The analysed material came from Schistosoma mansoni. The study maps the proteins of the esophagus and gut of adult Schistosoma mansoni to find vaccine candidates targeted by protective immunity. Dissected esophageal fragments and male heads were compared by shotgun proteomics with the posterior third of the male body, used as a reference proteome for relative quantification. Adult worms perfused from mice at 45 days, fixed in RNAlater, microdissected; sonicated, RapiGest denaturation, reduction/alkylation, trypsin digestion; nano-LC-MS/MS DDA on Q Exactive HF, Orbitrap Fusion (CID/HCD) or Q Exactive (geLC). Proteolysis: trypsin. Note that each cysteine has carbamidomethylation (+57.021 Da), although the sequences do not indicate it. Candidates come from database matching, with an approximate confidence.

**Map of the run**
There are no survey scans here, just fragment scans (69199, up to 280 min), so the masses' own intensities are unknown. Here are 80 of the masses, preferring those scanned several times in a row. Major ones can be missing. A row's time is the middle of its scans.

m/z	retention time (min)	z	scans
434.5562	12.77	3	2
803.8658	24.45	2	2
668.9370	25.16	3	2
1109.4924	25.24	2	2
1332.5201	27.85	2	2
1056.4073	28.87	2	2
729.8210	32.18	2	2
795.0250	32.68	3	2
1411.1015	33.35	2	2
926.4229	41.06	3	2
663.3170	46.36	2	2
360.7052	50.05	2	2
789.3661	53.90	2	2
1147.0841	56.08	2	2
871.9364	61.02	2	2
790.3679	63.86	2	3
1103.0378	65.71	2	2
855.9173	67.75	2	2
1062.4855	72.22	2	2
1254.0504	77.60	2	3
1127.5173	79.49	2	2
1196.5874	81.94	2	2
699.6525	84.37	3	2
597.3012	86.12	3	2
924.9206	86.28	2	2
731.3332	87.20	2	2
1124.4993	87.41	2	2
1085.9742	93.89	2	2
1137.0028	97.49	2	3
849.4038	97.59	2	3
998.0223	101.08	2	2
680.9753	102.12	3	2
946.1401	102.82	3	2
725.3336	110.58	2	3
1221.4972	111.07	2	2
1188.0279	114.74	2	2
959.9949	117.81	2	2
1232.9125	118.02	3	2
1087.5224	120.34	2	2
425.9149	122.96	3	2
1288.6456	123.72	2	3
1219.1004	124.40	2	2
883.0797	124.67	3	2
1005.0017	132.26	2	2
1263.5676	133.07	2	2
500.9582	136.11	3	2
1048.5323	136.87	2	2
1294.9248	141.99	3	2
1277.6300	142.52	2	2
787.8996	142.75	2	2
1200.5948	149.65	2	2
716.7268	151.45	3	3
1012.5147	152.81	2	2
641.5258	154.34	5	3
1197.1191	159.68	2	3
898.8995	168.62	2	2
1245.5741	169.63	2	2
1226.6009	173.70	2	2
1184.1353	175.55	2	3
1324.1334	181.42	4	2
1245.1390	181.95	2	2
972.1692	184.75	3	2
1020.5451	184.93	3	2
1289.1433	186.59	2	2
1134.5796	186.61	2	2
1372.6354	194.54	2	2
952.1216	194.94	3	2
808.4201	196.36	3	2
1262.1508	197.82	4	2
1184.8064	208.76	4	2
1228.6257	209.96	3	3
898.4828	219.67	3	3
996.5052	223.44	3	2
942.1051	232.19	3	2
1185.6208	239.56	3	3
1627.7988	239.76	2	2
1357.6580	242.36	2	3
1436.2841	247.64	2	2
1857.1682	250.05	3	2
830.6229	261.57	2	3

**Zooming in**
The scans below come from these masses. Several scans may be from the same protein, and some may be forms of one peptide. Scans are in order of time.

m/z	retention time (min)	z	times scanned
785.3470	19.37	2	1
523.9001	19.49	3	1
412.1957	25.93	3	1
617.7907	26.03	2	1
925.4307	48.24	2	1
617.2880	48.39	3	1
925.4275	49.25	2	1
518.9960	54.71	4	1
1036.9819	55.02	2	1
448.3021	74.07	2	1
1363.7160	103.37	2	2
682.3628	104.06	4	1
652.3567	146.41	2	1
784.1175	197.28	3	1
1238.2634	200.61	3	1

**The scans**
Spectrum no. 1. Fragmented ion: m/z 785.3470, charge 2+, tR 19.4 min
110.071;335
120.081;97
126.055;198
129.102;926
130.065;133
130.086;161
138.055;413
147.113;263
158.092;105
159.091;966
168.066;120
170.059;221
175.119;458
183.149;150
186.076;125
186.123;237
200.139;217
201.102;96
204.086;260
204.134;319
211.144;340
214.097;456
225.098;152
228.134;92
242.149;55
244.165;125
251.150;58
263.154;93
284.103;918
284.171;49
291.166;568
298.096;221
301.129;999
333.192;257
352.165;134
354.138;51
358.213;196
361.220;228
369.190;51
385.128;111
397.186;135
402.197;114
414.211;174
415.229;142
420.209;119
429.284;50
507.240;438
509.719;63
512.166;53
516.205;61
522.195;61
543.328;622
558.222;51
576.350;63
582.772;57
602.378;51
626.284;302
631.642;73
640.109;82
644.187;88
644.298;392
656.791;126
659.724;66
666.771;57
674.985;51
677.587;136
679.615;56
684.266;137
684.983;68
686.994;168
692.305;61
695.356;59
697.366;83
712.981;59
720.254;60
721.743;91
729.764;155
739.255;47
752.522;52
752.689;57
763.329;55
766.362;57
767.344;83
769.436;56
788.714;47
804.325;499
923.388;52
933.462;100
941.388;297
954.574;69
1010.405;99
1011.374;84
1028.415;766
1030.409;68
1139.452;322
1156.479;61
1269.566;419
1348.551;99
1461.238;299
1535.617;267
Identified fragments:
mz,ion
110.071,H immonium
129.102,y1-H2O
130.086,y1-NH3
147.113,y1
159.091,W immonium
186.123,y2-H2O
200.139,NL-CO internal
204.134,y2
225.098,SH internal
228.134,NL internal
242.149,LQ internal
284.103,b2-NH3
291.166,y3
298.096,HC internal
301.129,b2
354.138,HSE internal
385.128,SHC internal
397.186,b3-NH3
402.197,y4-H2O
414.211,b3
420.209,y4
507.240,y5
626.284,y6-H2O
644.298,y6
692.305,y12++
766.362,b6
804.325,y7
941.388,y8
1010.405,y9-H2O
1028.415,y9
1139.452,y10-NH3
1156.479,y10
1269.566,y11
1348.551,b11-H2O
Best hit: WNLQSHCHSESGK (99%)

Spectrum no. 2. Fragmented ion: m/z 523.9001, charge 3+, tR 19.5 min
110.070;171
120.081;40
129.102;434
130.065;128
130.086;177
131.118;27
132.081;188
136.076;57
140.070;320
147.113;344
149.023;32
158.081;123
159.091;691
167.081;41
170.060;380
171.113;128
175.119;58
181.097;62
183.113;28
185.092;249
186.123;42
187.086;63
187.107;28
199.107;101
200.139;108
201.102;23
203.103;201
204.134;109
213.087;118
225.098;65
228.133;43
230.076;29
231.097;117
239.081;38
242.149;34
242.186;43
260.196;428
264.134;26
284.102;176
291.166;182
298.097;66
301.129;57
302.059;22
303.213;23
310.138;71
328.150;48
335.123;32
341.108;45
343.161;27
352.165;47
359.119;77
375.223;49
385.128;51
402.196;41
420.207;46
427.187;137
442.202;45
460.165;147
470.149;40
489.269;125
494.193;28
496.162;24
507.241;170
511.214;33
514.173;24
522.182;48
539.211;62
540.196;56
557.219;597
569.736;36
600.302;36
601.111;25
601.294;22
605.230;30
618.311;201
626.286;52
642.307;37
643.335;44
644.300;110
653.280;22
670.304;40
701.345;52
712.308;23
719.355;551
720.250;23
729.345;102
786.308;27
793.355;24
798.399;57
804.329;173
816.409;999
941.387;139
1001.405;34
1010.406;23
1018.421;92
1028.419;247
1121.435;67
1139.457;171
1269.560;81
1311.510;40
Same neutral mass as scan 1, at another charge and at about the same time. Shared peaks include that scan's y3, y4, y5, y6, y7, y8, y9 and y11.
Identified fragments:
mz,ion
110.070,H immonium
129.102,y1-H2O
130.086,y1-NH3
147.113,y1
159.091,W immonium
186.123,y2-H2O
187.107,y2-NH3
204.134,y2
284.102,b2-NH3
291.166,y3
301.129,b2
385.128,SHC internal
402.196,y4-H2O
420.207,y4
507.241,y5
514.173,CHSE internal
569.736,y10-H2O++
626.286,y6-H2O
644.300,y6
804.329,y7
941.387,y8
1010.406,y9-H2O
1028.419,y9
1139.457,y10-NH3
1269.560,y11
Best hit: WNLQSHCHSESGK (99%)
Looks chimeric with: ETPTENDIK [z=2] - b2 231.097, y2 260.196, b3 328.150, y3 375.223, y4 489.269, y5 618.311, y6 719.355, y7 816.409

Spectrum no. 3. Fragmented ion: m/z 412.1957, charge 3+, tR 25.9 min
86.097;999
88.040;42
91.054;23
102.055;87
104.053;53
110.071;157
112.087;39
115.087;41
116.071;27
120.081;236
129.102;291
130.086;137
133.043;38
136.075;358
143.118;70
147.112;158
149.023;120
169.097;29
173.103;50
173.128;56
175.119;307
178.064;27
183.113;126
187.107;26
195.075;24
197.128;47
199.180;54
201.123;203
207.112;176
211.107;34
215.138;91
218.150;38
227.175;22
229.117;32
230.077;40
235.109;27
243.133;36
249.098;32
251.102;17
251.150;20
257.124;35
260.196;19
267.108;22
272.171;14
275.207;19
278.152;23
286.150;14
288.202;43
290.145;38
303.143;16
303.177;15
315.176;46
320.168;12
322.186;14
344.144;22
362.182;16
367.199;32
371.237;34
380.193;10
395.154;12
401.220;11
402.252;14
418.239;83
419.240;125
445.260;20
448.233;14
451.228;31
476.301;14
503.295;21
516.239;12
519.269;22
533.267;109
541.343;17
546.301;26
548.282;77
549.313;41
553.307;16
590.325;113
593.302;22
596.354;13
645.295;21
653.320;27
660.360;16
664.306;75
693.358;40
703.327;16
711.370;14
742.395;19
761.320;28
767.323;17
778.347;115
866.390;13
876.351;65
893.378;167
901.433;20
Identified fragments:
mz,ion
86.097,L/I immonium
88.040,D immonium
102.055,E immonium
104.053,M immonium
112.087,R-NH3 immonium
175.119,y1
215.138,a2
243.133,b2
290.145,y2
344.144,EVD internal
418.239,y3
516.239,y4-NH3
533.267,y4
664.306,y5
761.320,y6-NH3
778.347,y6
876.351,y7-NH3
893.378,y7
Best hit: IEVDNMDKDR (99%)

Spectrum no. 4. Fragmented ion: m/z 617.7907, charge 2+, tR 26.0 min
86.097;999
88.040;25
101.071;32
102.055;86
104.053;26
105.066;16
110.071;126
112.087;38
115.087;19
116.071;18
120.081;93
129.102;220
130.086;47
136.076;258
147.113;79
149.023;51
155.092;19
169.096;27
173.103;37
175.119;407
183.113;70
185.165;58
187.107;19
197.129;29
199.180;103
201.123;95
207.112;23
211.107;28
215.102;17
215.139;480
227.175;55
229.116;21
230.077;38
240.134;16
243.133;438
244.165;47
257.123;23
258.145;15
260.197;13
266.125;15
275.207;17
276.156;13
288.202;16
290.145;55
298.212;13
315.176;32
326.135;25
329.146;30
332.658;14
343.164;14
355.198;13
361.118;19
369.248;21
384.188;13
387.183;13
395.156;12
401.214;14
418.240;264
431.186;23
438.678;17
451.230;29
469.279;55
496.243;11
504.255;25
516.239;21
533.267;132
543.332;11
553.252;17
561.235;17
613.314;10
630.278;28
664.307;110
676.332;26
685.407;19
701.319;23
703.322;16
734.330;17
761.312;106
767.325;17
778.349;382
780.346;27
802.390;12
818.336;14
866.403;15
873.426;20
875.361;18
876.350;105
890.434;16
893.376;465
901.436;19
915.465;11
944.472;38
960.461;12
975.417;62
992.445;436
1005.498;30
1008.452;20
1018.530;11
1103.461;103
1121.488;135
The same neutral mass as scan 3, at another charge and at about the same time. Shared peaks include scan 3's b2, y1, y2, y3, y4, y5, y6 and y7.
Identified fragments:
mz,ion
86.097,L/I immonium
88.040,D immonium
102.055,E immonium
104.053,M immonium
112.087,R-NH3 immonium
175.119,y1
187.107,VD-CO internal
201.123,EV-CO internal
211.107,EV-H2O internal
215.102,VD internal
215.139,a2
229.116,EV internal
230.077,DN internal
243.133,b2
290.145,y2
329.146,VDN internal
332.658,y5++
361.118,DNM internal
401.214,y3-NH3
418.240,y3
438.678,y7-NH3++
516.239,y4-NH3
533.267,y4
664.307,y5
778.349,y6
875.361,y7-H2O
876.350,y7-NH3
893.376,y7
975.417,y8-NH3
992.445,y8
1121.488,y9
Best hit: IEVDNMDKDR (99%)

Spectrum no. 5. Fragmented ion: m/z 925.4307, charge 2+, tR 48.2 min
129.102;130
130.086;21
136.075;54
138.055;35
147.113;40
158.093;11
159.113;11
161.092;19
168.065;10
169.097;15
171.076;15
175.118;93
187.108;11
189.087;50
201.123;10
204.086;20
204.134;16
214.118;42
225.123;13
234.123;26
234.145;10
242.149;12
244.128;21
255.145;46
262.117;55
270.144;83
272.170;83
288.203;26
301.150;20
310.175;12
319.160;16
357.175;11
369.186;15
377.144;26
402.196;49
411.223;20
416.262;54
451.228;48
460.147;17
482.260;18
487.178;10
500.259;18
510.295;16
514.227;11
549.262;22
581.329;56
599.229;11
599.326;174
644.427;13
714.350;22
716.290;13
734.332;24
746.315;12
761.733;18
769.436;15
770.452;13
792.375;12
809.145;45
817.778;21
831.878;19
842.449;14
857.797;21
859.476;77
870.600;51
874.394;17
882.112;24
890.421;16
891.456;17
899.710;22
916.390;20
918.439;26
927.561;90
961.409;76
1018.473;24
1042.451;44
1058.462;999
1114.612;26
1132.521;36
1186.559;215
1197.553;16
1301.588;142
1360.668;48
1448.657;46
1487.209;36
Identified fragments:
mz,ion
158.093,y1-NH3
159.113,SV-CO internal
161.092,a2
169.097,SV-H2O internal
171.076,b2-H2O
175.118,y1
187.108,SV internal
189.087,b2
214.118,VN internal
234.123,NF-CO internal
244.128,DK internal
255.145,y2-NH3
262.117,NF internal
270.144,b3-H2O
272.170,y2
301.150,SVN internal
369.186,y3-NH3
377.144,NFD internal
402.196,b4
460.147,PSCD internal
500.259,y4
549.262,b5
599.326,y5
714.350,y6
792.375,b7
874.394,y7
961.409,y8
1058.462,y9
1186.559,y10
1301.588,y11
1448.657,y12
Best hit: TSVNFDKPSCDVNNPR (99%)

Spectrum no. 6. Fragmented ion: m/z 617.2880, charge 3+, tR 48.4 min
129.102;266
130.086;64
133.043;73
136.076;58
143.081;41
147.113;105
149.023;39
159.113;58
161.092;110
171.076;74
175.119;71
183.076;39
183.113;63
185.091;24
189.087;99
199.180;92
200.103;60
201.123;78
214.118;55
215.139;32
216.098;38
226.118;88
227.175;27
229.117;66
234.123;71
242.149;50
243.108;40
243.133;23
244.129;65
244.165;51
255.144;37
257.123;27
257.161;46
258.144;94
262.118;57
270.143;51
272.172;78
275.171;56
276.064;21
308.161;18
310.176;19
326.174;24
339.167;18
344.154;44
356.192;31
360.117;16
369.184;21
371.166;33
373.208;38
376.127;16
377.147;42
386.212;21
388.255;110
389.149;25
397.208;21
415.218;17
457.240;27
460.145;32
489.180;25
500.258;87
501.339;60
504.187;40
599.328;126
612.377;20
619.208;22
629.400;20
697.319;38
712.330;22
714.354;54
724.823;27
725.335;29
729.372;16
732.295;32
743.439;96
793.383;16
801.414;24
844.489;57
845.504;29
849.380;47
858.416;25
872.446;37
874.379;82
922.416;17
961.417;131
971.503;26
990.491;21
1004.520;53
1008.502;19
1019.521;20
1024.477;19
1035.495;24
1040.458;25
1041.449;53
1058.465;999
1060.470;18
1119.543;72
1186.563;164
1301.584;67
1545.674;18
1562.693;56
Same neutral mass as scan 5, in a different charge state and at about the same time. Recurring here: scan 5's y4, y5, y6, y7, y8, y9, y10 and y11.
Identified fragments:
mz,ion
133.043,C(cam) immonium
161.092,a2
171.076,b2-H2O
175.119,y1
185.091,PS internal
189.087,b2
214.118,VN internal
234.123,NF-CO internal
244.129,DK internal
255.144,y2-NH3
262.118,NF internal
270.143,b3-H2O
272.172,y2
276.064,CD internal
369.184,y3-NH3
377.147,NFD internal
386.212,y3
489.180,CDVN internal
500.258,y4
599.328,y5
697.319,y6-NH3
714.354,y6
724.823,y12++
874.379,y7
961.417,y8
1040.458,y9-H2O
1041.449,y9-NH3
1058.465,y9
1186.563,y10
1301.584,y11
1545.674,y13-NH3
1562.693,y13
Best hit: TSVNFDKPSCDVNNPR (99%)

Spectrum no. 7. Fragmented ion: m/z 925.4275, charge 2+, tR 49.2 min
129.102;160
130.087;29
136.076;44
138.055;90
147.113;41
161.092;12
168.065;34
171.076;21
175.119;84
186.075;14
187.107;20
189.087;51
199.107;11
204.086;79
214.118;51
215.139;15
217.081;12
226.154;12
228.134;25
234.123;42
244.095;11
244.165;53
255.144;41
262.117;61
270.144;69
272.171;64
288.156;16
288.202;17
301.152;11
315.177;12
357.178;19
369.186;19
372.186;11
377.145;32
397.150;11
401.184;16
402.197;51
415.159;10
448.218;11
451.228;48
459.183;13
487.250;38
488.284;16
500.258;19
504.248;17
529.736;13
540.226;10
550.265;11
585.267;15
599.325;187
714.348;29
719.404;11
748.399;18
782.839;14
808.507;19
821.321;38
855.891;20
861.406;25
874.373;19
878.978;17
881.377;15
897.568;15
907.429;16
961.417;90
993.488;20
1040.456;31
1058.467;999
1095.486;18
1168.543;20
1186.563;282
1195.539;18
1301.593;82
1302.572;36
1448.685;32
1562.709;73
Same neutral mass as scan 6, at another charge. Shared peaks include that scan's y5, y6, y7, y8, y9, y10, y11 and y13.
Identified fragments:
mz,ion
161.092,a2
171.076,b2-H2O
175.119,y1
187.107,SV internal
189.087,b2
214.118,VN internal
226.154,KP internal
234.123,NF-CO internal
255.144,y2-NH3
262.117,NF internal
270.144,b3-H2O
272.171,y2
288.156,b3
301.152,SVN internal
369.186,y3-NH3
377.145,NFD internal
402.197,b4
448.218,SVNF internal
500.258,y4
529.736,y9++
585.267,y10-NH3++
599.325,y5
714.348,y6
874.373,y7
961.417,y8
1040.456,y9-H2O
1058.467,y9
1168.543,y10-H2O
1186.563,y10
1301.593,y11
1562.709,y13
Best hit: TSVNFDKPSCDVNNPR (99%)

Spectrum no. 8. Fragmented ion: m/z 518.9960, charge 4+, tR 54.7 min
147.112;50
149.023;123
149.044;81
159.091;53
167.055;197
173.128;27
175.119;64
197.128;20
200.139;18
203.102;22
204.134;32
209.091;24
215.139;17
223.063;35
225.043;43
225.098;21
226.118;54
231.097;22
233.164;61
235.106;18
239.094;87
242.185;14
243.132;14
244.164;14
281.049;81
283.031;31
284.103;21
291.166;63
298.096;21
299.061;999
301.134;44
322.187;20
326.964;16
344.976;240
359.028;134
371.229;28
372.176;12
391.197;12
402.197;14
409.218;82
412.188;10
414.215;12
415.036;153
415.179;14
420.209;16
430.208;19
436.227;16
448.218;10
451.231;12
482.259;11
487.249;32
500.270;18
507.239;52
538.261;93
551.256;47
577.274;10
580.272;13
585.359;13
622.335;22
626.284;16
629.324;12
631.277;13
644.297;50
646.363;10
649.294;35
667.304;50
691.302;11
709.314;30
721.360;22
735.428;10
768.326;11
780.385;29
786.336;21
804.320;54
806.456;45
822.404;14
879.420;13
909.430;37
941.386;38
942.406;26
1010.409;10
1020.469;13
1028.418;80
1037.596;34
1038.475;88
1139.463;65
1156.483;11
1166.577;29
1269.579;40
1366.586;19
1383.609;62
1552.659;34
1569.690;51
Against scan 1, the neutral mass is about 503.28 Da heavier. Recurring here: that scan's y4, y5, y6, y7, y8, y9, y10 and y11.
Identified fragments:
mz,ion
147.112,y1
159.091,W immonium
204.134,y2
233.164,a2
291.166,y3
402.197,y4-H2O
420.209,y4
487.249,b4-NH3
507.239,y5
626.284,y6-H2O
644.297,y6
804.320,y7
941.386,y8
1010.409,y9-H2O
1028.418,y9
1139.463,y10-NH3
1156.483,y10
1269.579,y11
1366.586,y12-NH3
1383.609,y12
1552.659,y13-NH3
1569.690,y13
Best hit: LFDKWNLQSHCHSESGK (99%)

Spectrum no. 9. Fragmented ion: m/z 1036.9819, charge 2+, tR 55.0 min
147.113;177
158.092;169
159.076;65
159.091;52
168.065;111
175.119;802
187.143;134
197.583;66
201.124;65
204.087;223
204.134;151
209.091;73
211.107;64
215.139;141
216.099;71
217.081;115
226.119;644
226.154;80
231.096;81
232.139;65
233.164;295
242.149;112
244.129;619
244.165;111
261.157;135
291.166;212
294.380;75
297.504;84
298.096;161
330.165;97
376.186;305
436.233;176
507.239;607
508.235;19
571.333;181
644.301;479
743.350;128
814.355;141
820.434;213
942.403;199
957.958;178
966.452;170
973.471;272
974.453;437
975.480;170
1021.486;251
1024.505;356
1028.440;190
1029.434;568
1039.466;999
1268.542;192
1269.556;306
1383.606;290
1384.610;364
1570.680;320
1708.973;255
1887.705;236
The same neutral mass as scan 8, at another charge and at about the same time. Shared peaks include that scan's y1, y2, y3, y5, y6, y11 and y12.
Identified fragments:
mz,ion
147.113,y1
159.091,W immonium
204.134,y2
233.164,a2
261.157,b2
291.166,y3
376.186,b3
507.239,y5
644.301,y6
1269.556,y11
1383.606,y12
1384.610,y12 M+1
Best hit: LFDKWNLQSHCHSESGK (99%)

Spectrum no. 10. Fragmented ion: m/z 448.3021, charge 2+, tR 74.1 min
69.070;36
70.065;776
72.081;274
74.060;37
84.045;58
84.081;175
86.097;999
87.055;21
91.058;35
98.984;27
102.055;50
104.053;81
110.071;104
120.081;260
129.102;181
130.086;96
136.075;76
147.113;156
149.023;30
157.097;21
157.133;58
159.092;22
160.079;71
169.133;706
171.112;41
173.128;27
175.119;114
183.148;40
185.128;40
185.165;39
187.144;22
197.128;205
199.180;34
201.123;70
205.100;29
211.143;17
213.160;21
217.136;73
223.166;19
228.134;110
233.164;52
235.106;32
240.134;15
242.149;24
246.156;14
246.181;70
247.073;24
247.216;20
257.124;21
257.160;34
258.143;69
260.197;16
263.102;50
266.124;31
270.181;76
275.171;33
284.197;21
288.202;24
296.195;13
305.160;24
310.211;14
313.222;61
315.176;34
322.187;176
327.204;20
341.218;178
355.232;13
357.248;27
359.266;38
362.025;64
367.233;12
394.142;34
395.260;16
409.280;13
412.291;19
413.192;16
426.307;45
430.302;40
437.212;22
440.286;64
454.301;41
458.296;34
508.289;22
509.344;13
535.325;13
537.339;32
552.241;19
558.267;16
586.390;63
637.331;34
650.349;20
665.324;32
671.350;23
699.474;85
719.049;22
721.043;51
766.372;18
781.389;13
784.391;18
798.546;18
Identified fragments:
mz,ion
70.065,P immonium
72.081,V immonium
84.081,K-NH3 immonium
86.097,L/I immonium
129.102,y1-H2O
130.086,y1-NH3
147.113,y1
157.097,GV internal
157.133,AI-CO internal
169.133,a2
171.112,IG internal
185.128,AI internal
185.165,VI-CO internal
197.128,b2
213.160,VI internal
228.134,GVA internal
246.181,y2
270.181,VIG internal
284.197,VAI internal
310.211,b3
341.218,IGVA internal
359.266,y3
367.233,b4
412.291,y4-H2O
430.302,y4
509.344,a6
537.339,b6
586.390,y6
699.474,y7
798.546,y8
Best hit: PVIGVAIVK (95%)

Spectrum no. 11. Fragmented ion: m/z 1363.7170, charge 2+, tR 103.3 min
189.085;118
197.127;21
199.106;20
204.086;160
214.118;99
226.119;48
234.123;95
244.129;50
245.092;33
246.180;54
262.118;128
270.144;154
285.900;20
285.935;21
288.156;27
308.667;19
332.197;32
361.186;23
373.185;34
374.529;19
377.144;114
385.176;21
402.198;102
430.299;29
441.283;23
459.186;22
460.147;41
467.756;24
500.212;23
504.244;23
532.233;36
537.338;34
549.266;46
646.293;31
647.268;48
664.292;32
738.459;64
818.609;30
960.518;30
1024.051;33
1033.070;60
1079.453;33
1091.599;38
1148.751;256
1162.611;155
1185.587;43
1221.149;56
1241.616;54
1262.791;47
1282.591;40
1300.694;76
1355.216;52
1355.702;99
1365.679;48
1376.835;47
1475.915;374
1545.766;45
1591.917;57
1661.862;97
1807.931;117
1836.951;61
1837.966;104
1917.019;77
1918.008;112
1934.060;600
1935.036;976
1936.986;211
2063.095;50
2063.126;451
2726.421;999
Relative to scan 5, this peptide measures about 876.57 Da heavier. Recurring here: that scan's b2, b4 and b5. Moved by the same mass: scan 5's y2 to 1148.751 (y11 here), y4 to 1376.835 (y13 here), y5 to 1475.915 (y14 here), y8 to 1837.966 (y17 here), y9 to 1935.036 (y18 here).
Identified fragments:
mz,ion
189.085,b2
197.127,PV internal
214.118,VN internal
234.123,NF-CO internal
244.129,DK internal
246.180,y2
262.118,NF internal
270.144,b3-H2O
288.156,b3
361.186,VNF internal
377.144,NFD internal
385.176,b4-NH3
402.198,b4
430.299,y4
460.147,PSCD internal
532.233,b5-NH3
537.338,PVIGVA internal
549.266,b5
646.293,b6-H2O
647.268,b6-NH3
664.292,b6
738.459,y14++
1148.751,y11
1262.791,y12
1355.216,precursor-NH3++
1376.835,y13
1475.915,y14
1837.966,y17
1917.019,y18-H2O
1918.008,y18-NH3
1935.036,y18
2063.126,y19
2726.421,precursor
Best hit: TSVNFDKPSCDVNNPRPVIGVAIVK (99%)

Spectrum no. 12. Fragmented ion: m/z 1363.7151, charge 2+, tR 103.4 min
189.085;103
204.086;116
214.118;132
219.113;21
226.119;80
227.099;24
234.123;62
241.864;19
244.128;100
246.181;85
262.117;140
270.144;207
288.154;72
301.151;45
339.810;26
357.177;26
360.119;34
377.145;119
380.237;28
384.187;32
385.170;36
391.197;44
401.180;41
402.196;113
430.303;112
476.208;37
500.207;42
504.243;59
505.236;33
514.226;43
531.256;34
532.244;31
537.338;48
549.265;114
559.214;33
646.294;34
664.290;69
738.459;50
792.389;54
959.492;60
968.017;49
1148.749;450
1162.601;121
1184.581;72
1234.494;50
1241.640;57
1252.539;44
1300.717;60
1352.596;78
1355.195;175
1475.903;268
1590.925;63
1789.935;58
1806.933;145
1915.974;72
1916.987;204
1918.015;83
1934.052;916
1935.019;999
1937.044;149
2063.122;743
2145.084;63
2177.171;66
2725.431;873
The same precursor as scan 11 and at about the same time. The peaks in common include that scan's b6, y2, y4, y11, y14, y14++, y18 and y19.
Identified fragments:
mz,ion
189.085,b2
214.118,VN internal
234.123,NF-CO internal
244.128,DK internal
246.181,y2
262.117,NF internal
270.144,b3-H2O
288.154,b3
301.151,SVN internal
377.145,NFD internal
384.187,b4-H2O
385.170,b4-NH3
391.197,FDK internal
402.196,b4
430.303,y4
476.208,VNFD internal
505.236,NFDK internal
531.256,b5-H2O
532.244,b5-NH3
537.338,PVIGVA internal
549.265,b5
559.214,PSCDV internal
664.290,b6
738.459,y14++
792.389,b7
968.017,y18++
1148.749,y11
1184.581,b22++
1234.494,b11-NH3
1355.195,precursor-NH3++
1475.903,y14
1590.925,y15
1918.015,y18-NH3
1935.019,y18
2063.122,y19
Best hit: TSVNFDKPSCDVNNPRPVIGVAIVK (99%)

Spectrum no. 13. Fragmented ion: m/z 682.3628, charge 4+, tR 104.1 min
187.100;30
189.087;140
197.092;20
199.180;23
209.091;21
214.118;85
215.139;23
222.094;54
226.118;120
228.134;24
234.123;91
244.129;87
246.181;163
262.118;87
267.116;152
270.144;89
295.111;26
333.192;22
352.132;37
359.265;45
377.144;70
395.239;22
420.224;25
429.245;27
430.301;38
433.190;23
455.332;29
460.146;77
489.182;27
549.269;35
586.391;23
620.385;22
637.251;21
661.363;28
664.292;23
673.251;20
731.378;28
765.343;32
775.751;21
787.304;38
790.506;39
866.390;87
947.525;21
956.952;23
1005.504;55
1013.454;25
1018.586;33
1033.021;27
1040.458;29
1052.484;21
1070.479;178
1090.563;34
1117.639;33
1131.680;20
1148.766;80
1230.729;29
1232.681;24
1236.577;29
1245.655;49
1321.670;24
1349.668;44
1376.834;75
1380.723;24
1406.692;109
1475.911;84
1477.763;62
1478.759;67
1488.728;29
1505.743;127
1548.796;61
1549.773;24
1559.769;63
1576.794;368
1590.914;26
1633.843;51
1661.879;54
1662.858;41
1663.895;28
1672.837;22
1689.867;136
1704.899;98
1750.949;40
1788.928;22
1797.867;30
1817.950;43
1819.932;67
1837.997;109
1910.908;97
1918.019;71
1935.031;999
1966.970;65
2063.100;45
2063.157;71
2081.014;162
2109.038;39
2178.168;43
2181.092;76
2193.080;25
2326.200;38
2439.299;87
Same neutral mass as scan 11, in a different charge state. The peaks in common include scan 11's y2, y4, y11, y13, y14, y17, y18 and y19.
Identified fragments:
mz,ion
189.087,b2
228.134,GVA internal
246.181,y2
270.144,b3-H2O
359.265,y3
377.144,NFD internal
430.301,y4
460.146,PSCD internal
549.269,b5
586.391,y6
620.385,PRPVIG internal
664.292,b6
775.751,y21+++
1148.766,y11
1376.834,y13
1475.911,y14
1590.914,y15
1750.949,y16
1837.997,y17
1918.019,y18-NH3
1935.031,y18
2063.157,y19
2178.168,y20
2439.299,y22
Best hit: TSVNFDKPSCDVNNPRPVIGVAIVK (99%)

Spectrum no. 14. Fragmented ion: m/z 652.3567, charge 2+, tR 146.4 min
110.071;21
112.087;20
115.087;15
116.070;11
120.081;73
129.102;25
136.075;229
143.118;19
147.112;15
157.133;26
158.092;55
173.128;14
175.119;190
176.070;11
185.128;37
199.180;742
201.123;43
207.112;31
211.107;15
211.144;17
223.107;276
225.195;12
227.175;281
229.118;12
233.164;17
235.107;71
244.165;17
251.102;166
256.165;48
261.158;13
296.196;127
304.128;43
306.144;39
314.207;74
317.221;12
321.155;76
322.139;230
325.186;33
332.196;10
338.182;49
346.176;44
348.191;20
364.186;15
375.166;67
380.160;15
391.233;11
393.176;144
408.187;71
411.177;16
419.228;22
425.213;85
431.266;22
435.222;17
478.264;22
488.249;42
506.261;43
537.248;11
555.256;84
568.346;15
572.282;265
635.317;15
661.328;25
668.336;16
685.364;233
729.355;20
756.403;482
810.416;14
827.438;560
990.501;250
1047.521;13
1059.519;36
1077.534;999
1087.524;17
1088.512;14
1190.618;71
Identified fragments:
mz,ion
112.087,R-NH3 immonium
120.081,F immonium
136.075,Y immonium
157.133,AI-CO internal
158.092,y1-NH3
173.128,LS-CO internal
175.119,y1
185.128,AI internal
199.180,a2
201.123,LS internal
207.112,YA-CO internal
223.107,SY-CO internal
227.175,b2
233.164,IF-CO internal
235.107,YA internal
251.102,SY internal
256.165,AAI internal
261.158,IF internal
296.196,b3-H2O
304.128,SYA-H2O internal
306.144,YAA internal
314.207,b3
321.155,y2-NH3
322.139,SYA internal
332.196,AIF internal
338.182,y2
346.176,LSY-H2O internal
348.191,IFS internal
364.186,LSY internal
393.176,SYAA internal
408.187,y3-NH3
419.228,YAAI internal
425.213,y3
435.222,LSYA internal
555.256,y4-NH3
572.282,y4
668.336,y5-NH3
685.364,y5
756.403,y6
810.416,y7-NH3
827.438,y7
990.501,y8
1059.519,y9-H2O
1077.534,y9
1190.618,y10
Best hit: LLSYAAIFSYR (99%)

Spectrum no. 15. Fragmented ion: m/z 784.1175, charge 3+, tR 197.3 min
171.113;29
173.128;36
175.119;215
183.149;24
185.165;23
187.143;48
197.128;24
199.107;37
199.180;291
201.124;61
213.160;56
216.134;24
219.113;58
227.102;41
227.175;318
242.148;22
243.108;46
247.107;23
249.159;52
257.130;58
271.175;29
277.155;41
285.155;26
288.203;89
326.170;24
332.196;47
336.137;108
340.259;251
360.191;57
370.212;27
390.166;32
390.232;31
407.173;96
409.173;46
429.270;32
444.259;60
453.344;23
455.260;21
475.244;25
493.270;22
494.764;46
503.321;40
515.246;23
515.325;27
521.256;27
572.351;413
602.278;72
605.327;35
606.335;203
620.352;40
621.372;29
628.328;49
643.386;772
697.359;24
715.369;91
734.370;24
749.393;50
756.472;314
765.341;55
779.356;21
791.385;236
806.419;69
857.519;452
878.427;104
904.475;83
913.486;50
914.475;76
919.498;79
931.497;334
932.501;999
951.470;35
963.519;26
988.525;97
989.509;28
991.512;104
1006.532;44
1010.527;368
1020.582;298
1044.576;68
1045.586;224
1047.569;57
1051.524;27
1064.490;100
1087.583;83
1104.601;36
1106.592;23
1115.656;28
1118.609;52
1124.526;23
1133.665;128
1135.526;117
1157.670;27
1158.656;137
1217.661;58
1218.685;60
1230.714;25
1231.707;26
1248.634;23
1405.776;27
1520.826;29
Identified fragments:
mz,ion
175.119,y1
199.180,a2
227.175,b2
242.148,IAG internal
243.108,AGN internal
271.175,y2-NH3
285.155,GNL internal
288.203,y2
340.259,b3
453.344,b4
503.321,ILLY internal
515.325,y4
572.351,y5
643.386,y6
756.472,y7
857.519,y8
1020.582,y9
1115.656,y10-H2O
1118.609,b10
1133.665,y10
Best hit: IILLYSKDDGVLYTIAGNLLR (99%)
Looks chimeric with: VQHALAEGLSVIACIGETLSER [z=3] - y5 605.327, b6 620.352, y6 734.370, b7 749.393, y7 791.385, b8 806.419, y8 904.475, b9 919.498, b10 1006.532, b12 1218.685

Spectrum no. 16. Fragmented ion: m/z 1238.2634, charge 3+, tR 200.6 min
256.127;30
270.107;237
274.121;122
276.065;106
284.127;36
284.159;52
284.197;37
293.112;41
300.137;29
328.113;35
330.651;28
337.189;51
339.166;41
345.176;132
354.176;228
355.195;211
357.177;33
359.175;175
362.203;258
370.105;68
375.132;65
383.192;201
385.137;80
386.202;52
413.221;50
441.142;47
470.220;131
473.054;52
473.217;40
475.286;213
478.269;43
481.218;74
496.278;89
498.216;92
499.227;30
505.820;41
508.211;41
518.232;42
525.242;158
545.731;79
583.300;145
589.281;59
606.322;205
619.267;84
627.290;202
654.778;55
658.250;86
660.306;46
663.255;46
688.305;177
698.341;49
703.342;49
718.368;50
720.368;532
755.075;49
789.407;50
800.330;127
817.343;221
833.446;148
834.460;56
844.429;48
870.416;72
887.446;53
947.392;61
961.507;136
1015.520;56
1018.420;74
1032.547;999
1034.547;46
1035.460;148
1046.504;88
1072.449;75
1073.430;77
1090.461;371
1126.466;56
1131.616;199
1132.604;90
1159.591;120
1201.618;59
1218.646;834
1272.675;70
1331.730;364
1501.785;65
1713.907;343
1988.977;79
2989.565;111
Identified fragments:
mz,ion
274.121,b2
276.065,CD internal
284.197,GLL internal
293.112,YE internal
345.176,y3-NH3
354.176,PQQ internal
359.175,INM internal
362.203,y3
375.132,VCD internal
386.202,SVAQ internal
473.217,NMLN internal
475.286,y4
481.218,b4-H2O
499.227,b4
525.242,PQQGN internal
606.322,y5
627.290,b5
688.305,PQQGNY internal
703.342,y6-NH3
720.368,y6
833.446,y7
961.507,y8
1015.520,y9-NH3
1032.547,y9
1072.449,b9-H2O
1073.430,b9-NH3
1090.461,b9
1131.616,y10
1159.591,y21++
1201.618,y11-NH3
1218.646,y11
1331.730,y12
Best hit: CLPQQGNYEFASTLVCDP(ox)DGLLSVAQINMLNTK (90%)

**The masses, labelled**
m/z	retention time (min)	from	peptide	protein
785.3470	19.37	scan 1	WNLQSHCHSESGK	TPM domain-containing protein (G4VT07)
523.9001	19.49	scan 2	WNLQSHCHSESGK	TPM domain-containing protein (G4VT07)
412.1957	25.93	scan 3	IEVDNMDKDR	TPM domain-containing protein (G4VT07)
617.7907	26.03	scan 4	IEVDNMDKDR	TPM domain-containing protein (G4VT07)
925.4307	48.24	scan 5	TSVNFDKPSCDVNNPR	TPM domain-containing protein (G4VT07)
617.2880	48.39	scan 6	TSVNFDKPSCDVNNPR	TPM domain-containing protein (G4VT07)
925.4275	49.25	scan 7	TSVNFDKPSCDVNNPR	TPM domain-containing protein (G4VT07)
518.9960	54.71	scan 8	LFDKWNLQSHCHSESGK	TPM domain-containing protein (G4VT07)
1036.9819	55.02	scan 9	LFDKWNLQSHCHSESGK	TPM domain-containing protein (G4VT07)
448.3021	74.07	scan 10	PVIGVAIVK	TPM domain-containing protein (G4VT07)
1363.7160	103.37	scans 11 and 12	TSVNFDKPSCDVNNPRPVIGVAIVK	TPM domain-containing protein (G4VT07)
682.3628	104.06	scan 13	TSVNFDKPSCDVNNPRPVIGVAIVK	TPM domain-containing protein (G4VT07)
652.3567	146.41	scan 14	LLSYAAIFSYR	TPM domain-containing protein (G4VT07)
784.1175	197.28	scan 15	IILLYSKDDGVLYTIAGNLLR	TPM domain-containing protein (G4VT07)
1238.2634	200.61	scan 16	CLPQQGNYEFASTLVCDP(ox)DGLLSVAQINMLNTK	TPM domain-containing protein (G4VT07)

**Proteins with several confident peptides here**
- Scans 1, 2, 3, 4, 5, 6, 7, 8, 9, 10, 11, 12, 13, 14, 15 and 16: 9 peptides of TPM domain-containing protein (G4VT07). These scans cover residues 44-76, 82-106 and 108-166 of its 216 residues.